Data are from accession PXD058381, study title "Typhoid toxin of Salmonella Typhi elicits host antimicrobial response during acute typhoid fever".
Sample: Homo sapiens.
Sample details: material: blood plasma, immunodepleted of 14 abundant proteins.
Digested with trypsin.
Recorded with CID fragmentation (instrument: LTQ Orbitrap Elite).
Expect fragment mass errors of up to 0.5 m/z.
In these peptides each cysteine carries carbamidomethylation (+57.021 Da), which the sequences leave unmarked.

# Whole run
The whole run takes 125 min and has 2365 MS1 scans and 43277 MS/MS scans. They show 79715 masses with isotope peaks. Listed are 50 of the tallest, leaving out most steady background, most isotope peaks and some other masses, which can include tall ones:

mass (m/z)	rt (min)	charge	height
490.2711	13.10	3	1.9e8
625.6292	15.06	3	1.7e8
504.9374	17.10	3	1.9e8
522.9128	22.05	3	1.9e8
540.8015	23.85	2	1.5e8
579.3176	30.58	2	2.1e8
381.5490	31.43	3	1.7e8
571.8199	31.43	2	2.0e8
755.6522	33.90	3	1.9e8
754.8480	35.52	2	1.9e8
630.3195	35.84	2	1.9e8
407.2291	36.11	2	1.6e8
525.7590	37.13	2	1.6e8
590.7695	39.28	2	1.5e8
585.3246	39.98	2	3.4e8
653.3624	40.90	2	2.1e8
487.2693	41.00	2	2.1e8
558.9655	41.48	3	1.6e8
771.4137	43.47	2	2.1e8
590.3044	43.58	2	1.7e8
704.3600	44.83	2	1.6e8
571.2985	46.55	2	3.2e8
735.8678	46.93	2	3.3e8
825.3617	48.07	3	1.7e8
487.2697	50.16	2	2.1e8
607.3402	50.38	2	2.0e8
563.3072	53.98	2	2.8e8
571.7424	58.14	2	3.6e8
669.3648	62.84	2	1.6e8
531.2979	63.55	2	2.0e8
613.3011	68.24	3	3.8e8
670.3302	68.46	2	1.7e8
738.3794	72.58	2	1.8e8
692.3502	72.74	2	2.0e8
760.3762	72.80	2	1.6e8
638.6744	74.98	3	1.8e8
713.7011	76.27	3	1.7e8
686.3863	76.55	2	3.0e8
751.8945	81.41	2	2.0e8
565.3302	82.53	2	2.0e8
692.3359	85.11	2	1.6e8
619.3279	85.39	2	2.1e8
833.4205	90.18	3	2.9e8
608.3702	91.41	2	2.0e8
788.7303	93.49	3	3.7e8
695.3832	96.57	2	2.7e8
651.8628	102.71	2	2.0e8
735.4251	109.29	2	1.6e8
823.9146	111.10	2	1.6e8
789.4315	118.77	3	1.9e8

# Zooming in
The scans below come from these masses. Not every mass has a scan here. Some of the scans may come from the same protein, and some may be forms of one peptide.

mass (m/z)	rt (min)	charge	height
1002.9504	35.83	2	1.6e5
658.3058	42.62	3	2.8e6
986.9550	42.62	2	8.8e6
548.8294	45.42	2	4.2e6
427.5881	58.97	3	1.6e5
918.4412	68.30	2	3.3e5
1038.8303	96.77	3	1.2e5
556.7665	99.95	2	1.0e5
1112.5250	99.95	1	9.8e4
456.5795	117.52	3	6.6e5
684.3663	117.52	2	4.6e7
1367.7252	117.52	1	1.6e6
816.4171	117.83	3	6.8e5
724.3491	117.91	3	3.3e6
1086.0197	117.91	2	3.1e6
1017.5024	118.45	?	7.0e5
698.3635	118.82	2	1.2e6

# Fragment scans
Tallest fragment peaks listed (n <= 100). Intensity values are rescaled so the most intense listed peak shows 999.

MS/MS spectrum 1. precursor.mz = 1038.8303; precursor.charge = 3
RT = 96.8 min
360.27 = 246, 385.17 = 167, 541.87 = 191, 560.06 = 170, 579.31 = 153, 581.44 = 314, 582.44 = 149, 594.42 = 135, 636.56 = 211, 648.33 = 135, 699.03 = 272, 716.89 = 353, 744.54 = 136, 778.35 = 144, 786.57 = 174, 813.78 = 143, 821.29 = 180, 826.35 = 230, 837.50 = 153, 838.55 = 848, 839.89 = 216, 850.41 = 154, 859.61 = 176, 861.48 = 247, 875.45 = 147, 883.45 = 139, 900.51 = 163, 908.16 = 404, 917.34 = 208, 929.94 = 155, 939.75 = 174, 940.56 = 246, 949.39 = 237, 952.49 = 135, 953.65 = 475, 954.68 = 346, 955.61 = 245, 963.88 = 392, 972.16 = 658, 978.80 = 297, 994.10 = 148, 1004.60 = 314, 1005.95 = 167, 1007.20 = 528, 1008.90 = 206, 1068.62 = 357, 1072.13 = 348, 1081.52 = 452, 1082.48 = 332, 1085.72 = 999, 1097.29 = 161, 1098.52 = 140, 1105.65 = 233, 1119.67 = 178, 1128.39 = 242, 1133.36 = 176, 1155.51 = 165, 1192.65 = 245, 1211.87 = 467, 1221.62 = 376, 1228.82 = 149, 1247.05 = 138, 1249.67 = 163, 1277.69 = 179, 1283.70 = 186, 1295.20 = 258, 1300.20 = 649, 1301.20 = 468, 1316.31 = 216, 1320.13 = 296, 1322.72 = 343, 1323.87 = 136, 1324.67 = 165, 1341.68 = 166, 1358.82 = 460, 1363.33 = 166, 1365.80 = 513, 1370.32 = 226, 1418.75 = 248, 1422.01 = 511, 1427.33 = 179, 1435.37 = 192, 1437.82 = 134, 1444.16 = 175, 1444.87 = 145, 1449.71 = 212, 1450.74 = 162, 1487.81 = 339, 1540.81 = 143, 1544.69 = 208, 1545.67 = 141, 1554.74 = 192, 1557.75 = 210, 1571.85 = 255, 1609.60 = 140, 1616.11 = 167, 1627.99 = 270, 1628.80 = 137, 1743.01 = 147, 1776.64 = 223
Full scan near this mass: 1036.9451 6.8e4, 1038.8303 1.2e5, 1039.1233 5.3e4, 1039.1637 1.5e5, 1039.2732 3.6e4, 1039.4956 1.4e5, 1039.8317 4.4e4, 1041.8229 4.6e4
Peak annotations: y3+ at 385.17, y5+ at 581.44, y5+ isotope at 582.44, y13++ at 744.54, y7+ at 838.55, b7+ at 859.61, b16++ at 900.51, y16++ at 908.16, y8+ at 953.65, y8+ isotope at 954.68, y17++ at 972.16, b9-NH3+ at 1068.62, y19++ at 1072.13, y9+ at 1081.52, y9+ isotope at 1082.48, b9+ at 1085.72, y21++ at 1221.62, y10+ at 1228.82, b11-NH3+ at 1283.70, b23++ at 1316.31, b24++ at 1365.80, b25++ at 1422.01, y13+ at 1487.81, b14+ at 1627.99, b14+ isotope at 1628.80, b15+ at 1743.01
Best hit: LQETSNWLLSQQQADGSFQDPCPVLD(-18.01)R
Posterior probability: 0.85
Next best: none close

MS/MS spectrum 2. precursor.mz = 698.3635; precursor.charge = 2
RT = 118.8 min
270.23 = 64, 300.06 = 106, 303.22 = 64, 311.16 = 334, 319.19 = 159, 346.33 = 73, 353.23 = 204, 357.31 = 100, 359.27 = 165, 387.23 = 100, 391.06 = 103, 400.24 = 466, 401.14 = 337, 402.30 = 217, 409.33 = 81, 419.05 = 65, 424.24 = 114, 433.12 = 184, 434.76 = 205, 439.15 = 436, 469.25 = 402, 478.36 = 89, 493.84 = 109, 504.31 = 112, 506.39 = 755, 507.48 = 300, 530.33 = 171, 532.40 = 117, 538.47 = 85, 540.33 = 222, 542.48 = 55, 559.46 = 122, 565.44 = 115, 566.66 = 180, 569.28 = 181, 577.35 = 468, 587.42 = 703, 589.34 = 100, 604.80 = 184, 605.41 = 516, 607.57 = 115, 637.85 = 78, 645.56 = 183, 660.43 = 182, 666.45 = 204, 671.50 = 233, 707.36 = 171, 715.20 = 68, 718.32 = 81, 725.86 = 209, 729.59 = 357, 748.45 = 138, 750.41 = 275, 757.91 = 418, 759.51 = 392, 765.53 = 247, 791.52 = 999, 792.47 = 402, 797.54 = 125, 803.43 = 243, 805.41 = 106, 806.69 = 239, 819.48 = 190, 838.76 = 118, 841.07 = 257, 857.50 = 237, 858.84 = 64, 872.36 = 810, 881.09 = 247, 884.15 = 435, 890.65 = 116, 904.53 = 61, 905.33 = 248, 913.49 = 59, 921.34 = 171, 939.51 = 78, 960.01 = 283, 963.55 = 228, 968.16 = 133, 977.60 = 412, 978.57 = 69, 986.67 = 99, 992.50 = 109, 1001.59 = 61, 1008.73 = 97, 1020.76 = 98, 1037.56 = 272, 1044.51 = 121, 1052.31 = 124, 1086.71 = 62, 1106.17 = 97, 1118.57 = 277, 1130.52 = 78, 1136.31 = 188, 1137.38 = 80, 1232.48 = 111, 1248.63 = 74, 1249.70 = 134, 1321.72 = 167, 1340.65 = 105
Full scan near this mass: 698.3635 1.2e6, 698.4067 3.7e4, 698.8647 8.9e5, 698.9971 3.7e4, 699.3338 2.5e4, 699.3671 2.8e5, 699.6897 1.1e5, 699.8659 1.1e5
Peak annotations: b3-H2O+ at 300.06, y3+ at 359.27, b4+ at 419.05, y4+ at 506.39, y4+ isotope at 507.48, y5-H2O+ at 559.46, y5+ at 577.35, b5+ at 605.41, y6-H2O+ at 660.43, b6+ at 718.32, y7+ at 791.52, y7+ isotope at 792.47, b7+ at 819.48, b8-H2O+ at 872.36, y8+ at 977.60, y8+ isotope at 978.57, b9+ at 1037.56, b10-H2O+ at 1118.57, b11+ at 1249.70
Best hit: (+27.99)-DSSTWLTAFVLK
Posterior probability: 0.80
Next best: none close

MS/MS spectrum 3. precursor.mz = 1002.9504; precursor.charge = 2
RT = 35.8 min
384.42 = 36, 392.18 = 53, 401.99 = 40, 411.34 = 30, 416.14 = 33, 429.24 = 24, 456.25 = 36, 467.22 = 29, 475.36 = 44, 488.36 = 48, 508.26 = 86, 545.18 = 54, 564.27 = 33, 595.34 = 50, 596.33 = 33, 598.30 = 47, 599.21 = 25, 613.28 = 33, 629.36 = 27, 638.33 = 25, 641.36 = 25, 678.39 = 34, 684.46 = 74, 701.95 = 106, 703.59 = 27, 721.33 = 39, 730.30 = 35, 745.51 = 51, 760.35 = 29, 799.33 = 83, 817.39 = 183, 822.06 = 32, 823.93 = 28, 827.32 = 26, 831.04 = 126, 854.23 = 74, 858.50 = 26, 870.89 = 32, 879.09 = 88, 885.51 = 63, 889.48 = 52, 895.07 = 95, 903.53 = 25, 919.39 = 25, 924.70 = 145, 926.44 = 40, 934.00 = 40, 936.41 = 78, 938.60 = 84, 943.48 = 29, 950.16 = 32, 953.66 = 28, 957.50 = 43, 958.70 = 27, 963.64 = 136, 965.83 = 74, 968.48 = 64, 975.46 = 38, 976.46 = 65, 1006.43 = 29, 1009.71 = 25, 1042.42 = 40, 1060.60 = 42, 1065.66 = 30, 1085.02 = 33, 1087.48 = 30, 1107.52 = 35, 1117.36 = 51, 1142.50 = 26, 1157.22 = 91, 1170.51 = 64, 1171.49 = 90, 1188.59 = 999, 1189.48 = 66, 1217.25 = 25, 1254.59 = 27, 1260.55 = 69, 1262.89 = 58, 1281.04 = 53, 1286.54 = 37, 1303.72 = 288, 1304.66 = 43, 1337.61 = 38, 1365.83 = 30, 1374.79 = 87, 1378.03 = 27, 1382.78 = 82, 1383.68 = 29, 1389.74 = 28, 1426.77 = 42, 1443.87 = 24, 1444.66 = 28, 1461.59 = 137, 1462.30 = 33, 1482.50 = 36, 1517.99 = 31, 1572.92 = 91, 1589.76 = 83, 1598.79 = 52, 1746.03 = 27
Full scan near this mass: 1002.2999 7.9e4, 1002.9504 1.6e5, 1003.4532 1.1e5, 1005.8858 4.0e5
Peak annotations: b5+ at 416.14, y4+ at 488.36, b7-H2O+ at 613.28, b8-H2O+ at 684.46, y6+ at 745.51, b9-H2O+ at 799.33, b9+ at 817.39, y14++ at 831.04, y7+ at 963.64, b11+ at 1042.42, y9-H2O+ at 1170.51, y9-NH3+ at 1171.49, y9+ at 1188.59, y9+ isotope at 1189.48, b12+ at 1260.55, y10+ at 1303.72, y10+ isotope at 1304.66, y11+ at 1374.79, b13+ at 1389.74, y12-NH3+ at 1444.66, y12+ at 1461.59, y13+ at 1589.76
Best hit: GGETAQSADPQW(+31.99)EQLNNK
Posterior probability: 0.90
Next best: none close

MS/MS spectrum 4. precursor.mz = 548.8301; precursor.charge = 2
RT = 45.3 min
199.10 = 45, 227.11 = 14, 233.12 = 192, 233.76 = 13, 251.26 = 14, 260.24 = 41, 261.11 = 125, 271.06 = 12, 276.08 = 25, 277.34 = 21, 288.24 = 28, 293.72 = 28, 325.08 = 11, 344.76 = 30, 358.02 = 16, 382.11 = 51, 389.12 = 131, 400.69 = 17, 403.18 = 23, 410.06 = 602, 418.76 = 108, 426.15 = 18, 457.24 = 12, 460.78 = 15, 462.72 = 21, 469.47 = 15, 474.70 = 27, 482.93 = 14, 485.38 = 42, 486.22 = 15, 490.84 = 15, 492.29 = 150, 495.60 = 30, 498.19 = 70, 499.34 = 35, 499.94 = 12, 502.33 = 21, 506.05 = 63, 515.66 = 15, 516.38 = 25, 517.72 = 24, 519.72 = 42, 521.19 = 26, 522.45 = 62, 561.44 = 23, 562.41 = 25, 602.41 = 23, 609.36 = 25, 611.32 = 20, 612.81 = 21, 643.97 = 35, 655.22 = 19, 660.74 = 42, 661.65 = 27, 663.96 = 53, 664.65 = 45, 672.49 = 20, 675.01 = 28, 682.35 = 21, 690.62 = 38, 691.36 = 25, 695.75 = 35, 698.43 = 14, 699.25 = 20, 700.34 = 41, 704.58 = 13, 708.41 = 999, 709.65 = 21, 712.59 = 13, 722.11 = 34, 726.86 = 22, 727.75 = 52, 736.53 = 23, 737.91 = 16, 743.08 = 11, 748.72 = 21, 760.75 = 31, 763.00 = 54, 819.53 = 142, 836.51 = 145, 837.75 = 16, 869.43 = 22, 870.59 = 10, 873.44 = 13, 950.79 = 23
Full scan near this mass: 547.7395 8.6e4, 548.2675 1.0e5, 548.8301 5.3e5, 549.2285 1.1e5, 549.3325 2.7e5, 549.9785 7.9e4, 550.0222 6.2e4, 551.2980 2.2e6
Peak annotations: a2+ at 233.12, y2+ at 260.24, b2+ at 261.11, b3+ at 389.12, y7-H2O++ or b7-H2O++ at 410.06, y7++ at 418.76, y8++ at 492.29, y4+ at 498.19, y5+ at 611.32, b6-H2O+ at 682.35, y6-NH3+ at 691.36, b6+ at 700.34, y6+ at 708.41, b7-H2O+ or y7-NH3+ at 819.53, y7+ at 836.51
Best hit: LFQPLTHLK
Posterior probability: 0.99
Next best: none close

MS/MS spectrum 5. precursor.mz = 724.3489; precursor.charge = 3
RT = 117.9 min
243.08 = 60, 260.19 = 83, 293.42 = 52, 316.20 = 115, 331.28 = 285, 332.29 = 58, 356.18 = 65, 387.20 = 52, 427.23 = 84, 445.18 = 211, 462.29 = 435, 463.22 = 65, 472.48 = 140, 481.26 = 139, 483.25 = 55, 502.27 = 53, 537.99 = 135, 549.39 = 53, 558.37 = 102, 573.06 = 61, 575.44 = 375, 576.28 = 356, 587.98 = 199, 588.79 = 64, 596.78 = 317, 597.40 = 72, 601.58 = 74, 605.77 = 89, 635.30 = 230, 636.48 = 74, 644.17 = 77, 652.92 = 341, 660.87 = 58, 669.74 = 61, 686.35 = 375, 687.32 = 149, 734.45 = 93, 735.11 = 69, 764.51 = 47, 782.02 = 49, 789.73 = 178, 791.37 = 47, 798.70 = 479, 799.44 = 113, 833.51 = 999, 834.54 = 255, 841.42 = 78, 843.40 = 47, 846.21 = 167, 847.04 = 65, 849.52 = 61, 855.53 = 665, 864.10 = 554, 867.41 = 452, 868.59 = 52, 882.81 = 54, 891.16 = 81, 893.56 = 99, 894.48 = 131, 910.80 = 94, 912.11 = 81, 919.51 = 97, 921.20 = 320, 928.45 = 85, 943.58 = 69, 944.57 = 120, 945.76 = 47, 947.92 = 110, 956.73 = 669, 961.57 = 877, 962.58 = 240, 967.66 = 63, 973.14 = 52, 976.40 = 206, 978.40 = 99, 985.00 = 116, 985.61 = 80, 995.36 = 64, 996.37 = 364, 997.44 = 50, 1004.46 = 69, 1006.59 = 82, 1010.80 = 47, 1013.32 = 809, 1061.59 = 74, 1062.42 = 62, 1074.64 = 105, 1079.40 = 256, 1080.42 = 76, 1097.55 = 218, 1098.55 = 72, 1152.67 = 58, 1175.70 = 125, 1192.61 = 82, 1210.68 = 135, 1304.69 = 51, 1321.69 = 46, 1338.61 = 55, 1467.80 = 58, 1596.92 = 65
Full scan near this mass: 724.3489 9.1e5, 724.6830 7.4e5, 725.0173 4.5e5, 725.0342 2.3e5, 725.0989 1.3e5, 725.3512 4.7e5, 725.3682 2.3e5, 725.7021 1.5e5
Peak annotations: y2+ at 260.19, b3+ at 316.20, y3+ at 331.28, b4-H2O+ at 427.23, b4+ at 445.18, y4+ at 462.29, y4+ isotope at 463.22, y8++ at 481.26, y9++ at 537.99, b9++ at 549.39, y5-NH3+ at 558.37, y5+ at 575.44, b10-H2O++ at 596.78, b10++ at 605.77, y11++ at 652.92, b11-H2O++ at 660.87, b6-H2O+ at 686.35, y12++ or b12++ at 734.45, y13++ or b13++ at 798.70, y7+ at 833.51, y7+ isotope at 834.54, b14++ at 855.53, y14++ at 864.10, b7+ at 867.41, b7+ isotope at 868.59, b15-H2O++ at 912.11, y15-H2O++ at 919.51, b15++ at 921.20, y15++ at 928.45, y8-H2O+ at 943.58, y8-NH3+ at 944.57, y8-NH3+ isotope at 945.76, b16++ at 956.73, y8+ at 961.57, y8+ isotope at 962.58, b8-H2O+ at 978.40, y16++ at 985.00, b8+ at 996.37, b8+ isotope at 997.44, b17++ at 1013.32, y9+ at 1074.64, b9+ at 1097.55, b9+ isotope at 1098.55, y10+ at 1175.70, b10-H2O+ at 1192.61, b10+ at 1210.68, y11+ at 1304.69, b11+ at 1338.61
Best hit: SDLEMQYETLQEELMALK
Posterior probability: 0.99
Next best: none close

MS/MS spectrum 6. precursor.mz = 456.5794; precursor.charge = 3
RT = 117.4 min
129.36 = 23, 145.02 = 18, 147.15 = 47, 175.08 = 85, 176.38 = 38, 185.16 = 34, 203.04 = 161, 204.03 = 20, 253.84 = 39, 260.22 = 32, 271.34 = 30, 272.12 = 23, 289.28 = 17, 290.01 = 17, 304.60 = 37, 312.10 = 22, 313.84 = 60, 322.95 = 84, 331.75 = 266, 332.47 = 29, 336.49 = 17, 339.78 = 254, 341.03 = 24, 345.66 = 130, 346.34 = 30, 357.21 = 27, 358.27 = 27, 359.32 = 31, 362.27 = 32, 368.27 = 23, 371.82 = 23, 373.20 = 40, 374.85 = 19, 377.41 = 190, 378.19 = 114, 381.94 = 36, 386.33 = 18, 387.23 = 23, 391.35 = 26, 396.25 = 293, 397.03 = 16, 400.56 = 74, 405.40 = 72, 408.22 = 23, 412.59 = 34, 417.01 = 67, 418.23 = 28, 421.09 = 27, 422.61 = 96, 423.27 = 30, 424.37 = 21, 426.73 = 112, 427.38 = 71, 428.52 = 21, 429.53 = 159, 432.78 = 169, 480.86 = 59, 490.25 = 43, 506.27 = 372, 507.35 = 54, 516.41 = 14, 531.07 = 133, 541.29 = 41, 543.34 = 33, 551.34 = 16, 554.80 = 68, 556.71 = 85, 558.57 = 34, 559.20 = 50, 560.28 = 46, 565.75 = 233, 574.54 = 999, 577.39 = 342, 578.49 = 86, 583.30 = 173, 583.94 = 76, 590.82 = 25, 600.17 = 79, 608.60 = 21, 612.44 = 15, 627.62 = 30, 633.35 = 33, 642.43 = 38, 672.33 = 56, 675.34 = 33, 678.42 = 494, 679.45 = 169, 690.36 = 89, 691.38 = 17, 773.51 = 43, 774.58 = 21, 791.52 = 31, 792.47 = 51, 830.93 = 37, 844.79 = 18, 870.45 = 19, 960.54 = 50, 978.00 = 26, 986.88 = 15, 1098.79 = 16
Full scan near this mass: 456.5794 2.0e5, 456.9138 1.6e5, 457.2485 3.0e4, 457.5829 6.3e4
Peak annotations: y1+ at 147.15, a2+ at 175.08, b2+ at 203.04, y2+ at 260.22, y6++ at 339.78, b6++ at 345.66, y3+ at 359.32, y7++ or b7++ at 396.25, b8-H2O++ at 422.61, y4+ at 506.27, y4+ isotope at 507.35, b10++ at 554.80, b5-H2O+ at 559.20, y10-H2O++ at 574.54, y5+ at 577.39, y5+ isotope at 578.49, y10++ at 583.30, b6-H2O+ at 672.33, y6+ at 678.42, y6+ isotope at 679.45, b6+ at 690.36, b6+ isotope at 691.38, y7+ at 791.52
Best hit: DSSTWLTAFVLK
Posterior probability: 0.99
Next best: none close

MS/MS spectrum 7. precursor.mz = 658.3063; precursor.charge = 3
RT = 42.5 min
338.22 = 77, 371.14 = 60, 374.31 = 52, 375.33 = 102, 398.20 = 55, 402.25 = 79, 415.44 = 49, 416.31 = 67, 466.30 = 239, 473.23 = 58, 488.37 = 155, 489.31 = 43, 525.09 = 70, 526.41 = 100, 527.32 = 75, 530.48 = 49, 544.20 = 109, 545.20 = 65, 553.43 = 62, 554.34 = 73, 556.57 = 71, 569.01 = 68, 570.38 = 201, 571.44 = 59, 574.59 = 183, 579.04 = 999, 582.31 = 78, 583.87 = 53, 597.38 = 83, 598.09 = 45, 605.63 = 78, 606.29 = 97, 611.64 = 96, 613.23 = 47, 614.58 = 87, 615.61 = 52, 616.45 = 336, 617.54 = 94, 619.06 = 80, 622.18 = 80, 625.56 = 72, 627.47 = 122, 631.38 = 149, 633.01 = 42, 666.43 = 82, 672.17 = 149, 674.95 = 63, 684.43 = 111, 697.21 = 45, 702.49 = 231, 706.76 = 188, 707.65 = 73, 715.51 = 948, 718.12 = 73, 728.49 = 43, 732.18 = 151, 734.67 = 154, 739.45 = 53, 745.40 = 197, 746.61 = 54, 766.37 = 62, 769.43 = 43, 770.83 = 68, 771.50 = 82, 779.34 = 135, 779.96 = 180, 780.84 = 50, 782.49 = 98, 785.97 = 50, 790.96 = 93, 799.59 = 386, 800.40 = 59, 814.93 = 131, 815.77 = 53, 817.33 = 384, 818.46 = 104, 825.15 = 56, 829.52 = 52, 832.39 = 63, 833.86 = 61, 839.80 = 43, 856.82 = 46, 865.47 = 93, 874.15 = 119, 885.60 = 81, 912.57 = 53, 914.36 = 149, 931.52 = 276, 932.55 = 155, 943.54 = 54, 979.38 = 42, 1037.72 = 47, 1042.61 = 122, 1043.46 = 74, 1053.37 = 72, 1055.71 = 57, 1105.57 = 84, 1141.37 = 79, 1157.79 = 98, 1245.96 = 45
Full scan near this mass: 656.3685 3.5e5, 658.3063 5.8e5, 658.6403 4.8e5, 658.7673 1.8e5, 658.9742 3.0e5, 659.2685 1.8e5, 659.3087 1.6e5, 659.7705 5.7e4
Relative to scan 3, the neutral mass is about 31.99 Da lighter. Shared peaks include scan 3's b5+, b9+, y4+ and y6+. Shifted by that mass, divided by the ion's charge: that scan's y7+ to 931.52, y14++ to 814.93.
Peak annotations: y3+ at 375.33, b5+ at 416.31, y7++ at 466.30, y4+ at 488.37, y4+ isotope at 489.31, b6+ at 544.20, y9++ at 579.04, y5+ at 616.45, y5+ isotope at 617.54, b7+ at 631.38, y11++ at 672.17, b8-H2O+ at 684.43, b8+ at 702.49, y12++ at 715.51, b14-H2O++ at 734.67, y6+ at 745.40, y13++ at 779.34, b15-H2O++ at 790.96, y14++ at 814.93, b9+ at 817.33, b9+ isotope at 818.46, y15++ at 865.47, b10+ or b17++ at 914.36, y7+ at 931.52, y7+ isotope at 932.55, b11+ or y8-NH3+ at 1042.61
Best hit: GGETAQSADPQWEQLNNK
Posterior probability: 0.99
Next best: none close

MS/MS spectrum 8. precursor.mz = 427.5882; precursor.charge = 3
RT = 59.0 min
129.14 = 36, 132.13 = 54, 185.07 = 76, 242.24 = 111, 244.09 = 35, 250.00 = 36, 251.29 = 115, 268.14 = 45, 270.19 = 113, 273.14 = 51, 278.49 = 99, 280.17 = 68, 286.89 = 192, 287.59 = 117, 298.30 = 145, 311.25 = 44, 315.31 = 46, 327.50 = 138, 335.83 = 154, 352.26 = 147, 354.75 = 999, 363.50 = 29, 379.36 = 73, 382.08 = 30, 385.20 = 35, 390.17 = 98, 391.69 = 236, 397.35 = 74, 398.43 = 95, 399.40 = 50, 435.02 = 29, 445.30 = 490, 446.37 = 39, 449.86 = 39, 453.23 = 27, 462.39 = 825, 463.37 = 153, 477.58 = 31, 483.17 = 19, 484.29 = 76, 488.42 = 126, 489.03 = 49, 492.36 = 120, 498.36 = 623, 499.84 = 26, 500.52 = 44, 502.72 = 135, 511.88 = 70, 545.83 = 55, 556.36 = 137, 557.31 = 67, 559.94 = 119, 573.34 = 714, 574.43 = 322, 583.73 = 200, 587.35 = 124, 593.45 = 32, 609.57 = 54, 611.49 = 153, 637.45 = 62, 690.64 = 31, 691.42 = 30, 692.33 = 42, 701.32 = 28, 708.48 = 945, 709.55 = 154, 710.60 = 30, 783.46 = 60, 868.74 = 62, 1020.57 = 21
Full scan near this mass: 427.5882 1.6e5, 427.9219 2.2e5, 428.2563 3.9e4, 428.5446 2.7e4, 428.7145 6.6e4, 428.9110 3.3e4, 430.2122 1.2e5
Compared with scan 4, the neutral mass is about 184.10 Da heavier. The peaks in common include scan 4's y4+, y5+, y6+ and y8++. Shifted by that mass: scan 4's b2+ to 445.30 (b3+ here), b3+ to 573.34 (b4+ here).
Peak annotations: y1-H2O+ at 129.14, b1+ at 185.07, y2-H2O+ at 242.24, a2+ at 270.19, b2-H2O+ at 280.17, b2+ at 298.30, b5++ at 335.83, y6++ at 354.75, y3+ at 397.35, b3+ at 445.30, b3+ isotope at 446.37, y8++ at 492.36, y4+ at 498.36, b4-NH3+ at 556.36, b4-NH3+ isotope at 557.31, b4+ at 573.34, b4+ isotope at 574.43, y5-H2O+ at 593.45, y5+ at 611.49, y6+ at 708.48, y6+ isotope at 709.55, b6+ at 783.46
Best hit: (+27.99)-RLFQPLTHLK
Posterior probability: 0.85
Next best: none close

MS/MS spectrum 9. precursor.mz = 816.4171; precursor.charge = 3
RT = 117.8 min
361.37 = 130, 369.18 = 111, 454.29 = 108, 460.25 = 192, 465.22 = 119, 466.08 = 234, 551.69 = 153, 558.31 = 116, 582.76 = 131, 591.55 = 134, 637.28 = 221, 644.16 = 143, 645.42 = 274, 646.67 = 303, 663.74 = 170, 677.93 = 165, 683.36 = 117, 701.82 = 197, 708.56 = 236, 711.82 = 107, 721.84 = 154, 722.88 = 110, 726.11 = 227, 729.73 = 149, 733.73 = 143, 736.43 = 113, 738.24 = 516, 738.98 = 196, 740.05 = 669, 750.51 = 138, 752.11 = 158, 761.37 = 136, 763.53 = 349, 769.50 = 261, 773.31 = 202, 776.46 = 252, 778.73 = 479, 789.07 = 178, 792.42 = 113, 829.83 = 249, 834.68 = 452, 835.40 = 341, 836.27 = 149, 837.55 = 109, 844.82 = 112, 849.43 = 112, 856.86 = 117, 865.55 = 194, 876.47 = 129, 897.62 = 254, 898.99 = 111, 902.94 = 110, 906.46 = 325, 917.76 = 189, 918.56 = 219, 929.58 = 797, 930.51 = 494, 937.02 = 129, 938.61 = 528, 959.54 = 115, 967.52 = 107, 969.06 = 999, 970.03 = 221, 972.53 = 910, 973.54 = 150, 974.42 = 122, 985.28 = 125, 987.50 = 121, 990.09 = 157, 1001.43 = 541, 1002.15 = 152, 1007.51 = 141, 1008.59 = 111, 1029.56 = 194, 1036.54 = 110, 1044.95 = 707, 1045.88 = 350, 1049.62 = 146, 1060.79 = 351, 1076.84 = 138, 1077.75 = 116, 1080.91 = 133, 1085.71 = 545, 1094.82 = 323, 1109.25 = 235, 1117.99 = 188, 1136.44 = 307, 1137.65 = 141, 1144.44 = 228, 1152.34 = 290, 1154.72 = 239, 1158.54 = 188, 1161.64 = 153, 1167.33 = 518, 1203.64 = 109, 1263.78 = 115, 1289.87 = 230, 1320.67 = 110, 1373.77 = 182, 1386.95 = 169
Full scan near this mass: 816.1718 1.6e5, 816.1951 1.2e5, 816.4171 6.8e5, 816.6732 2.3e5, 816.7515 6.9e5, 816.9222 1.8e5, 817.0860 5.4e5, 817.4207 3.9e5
Peak annotations: nothing assigned
Best hit: unknown

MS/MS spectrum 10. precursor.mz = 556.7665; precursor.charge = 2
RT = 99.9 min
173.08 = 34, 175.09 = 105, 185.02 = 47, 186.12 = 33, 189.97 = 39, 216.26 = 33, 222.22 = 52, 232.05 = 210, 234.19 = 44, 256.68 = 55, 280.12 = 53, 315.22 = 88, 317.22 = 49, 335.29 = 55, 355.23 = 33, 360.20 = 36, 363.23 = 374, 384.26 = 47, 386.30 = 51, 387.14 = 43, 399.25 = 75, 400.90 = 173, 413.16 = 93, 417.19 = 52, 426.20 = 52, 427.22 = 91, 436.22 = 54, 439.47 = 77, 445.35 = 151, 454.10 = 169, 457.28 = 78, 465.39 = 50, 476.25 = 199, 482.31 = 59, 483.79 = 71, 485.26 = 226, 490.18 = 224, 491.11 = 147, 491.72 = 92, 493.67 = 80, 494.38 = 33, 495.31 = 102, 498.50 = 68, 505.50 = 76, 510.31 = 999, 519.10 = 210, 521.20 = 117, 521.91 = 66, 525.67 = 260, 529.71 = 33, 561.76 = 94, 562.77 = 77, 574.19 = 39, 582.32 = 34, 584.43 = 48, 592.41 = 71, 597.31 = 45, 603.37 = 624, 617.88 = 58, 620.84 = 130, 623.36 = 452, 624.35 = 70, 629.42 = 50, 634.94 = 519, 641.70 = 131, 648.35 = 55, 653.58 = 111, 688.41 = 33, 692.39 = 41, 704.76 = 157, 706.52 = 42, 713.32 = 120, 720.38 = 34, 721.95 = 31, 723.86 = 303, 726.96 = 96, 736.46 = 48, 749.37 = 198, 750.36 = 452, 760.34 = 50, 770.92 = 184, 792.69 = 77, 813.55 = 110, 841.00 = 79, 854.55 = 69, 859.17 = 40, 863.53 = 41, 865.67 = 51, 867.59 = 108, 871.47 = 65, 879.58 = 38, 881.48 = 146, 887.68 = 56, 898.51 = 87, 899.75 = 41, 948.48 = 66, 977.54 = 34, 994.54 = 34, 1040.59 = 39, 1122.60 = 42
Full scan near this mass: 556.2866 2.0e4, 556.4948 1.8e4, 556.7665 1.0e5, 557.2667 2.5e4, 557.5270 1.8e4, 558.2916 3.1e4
Peak annotations: y1+ at 175.09, y2+ at 232.05, y3+ at 363.23, b4+ at 490.18, y4+ at 510.31, b5+ at 603.37, y5+ at 623.36, y5+ isotope at 624.35, y6+ at 736.46, b6+ at 750.36, b7+ at 881.48
Best hit: (+27.99)-TSCLLFMGR
Posterior probability: 0.90
Next best: none close

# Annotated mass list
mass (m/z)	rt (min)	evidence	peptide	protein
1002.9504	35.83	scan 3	GGETAQSADPQW(+31.99)EQLNNK	SERPIND1
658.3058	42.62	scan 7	GGETAQSADPQWEQLNNK	SERPIND1
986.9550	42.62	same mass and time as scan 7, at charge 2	GGETAQSADPQWEQLNNK	SERPIND1
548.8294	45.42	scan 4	LFQPLTHLK	CPN2
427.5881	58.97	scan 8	(+27.99)-RLFQPLTHLK	CPN2
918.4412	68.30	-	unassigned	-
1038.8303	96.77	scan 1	LQETSNWLLSQQQADGSFQDPCPVLD(-18.01)R	C4A
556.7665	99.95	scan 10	(+27.99)-TSCLLFMGR	SERPIND1
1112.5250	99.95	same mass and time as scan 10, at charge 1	(+27.99)-TSCLLFMGR	SERPIND1
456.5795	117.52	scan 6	DSSTWLTAFVLK	C4A
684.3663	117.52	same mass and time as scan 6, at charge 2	DSSTWLTAFVLK	C4A
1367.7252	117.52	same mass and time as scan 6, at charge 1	DSSTWLTAFVLK	C4A
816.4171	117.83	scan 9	unassigned	-
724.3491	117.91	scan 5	SDLEMQYETLQEELMALK	KRT9 (or a close relative), a contaminant
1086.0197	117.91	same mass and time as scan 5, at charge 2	SDLEMQYETLQEELMALK	KRT9 (or a close relative), a contaminant
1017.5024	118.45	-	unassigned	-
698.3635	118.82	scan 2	(+27.99)-DSSTWLTAFVLK (uncertain)	C4A, if the peptide is right

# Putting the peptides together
- Scans 1 and 6: 2 peptides of Complement C4-A (C4A, P0C0L4). These scans cover residues 1073-1084 and 1100-1126 of its 1744 residues. Scan 2 may belong here too.
- Scans 3, 7 and 10: 2 peptides of Heparin cofactor 2 (SERPIND1, P05546). These scans cover residues 31-48 and 484-492 of its 499 residues.
- Scans 4 and 8: 2 peptides of Carboxypeptidase N subunit 2 (CPN2, P22792). These scans cover residues 163-172 of its 545 residues.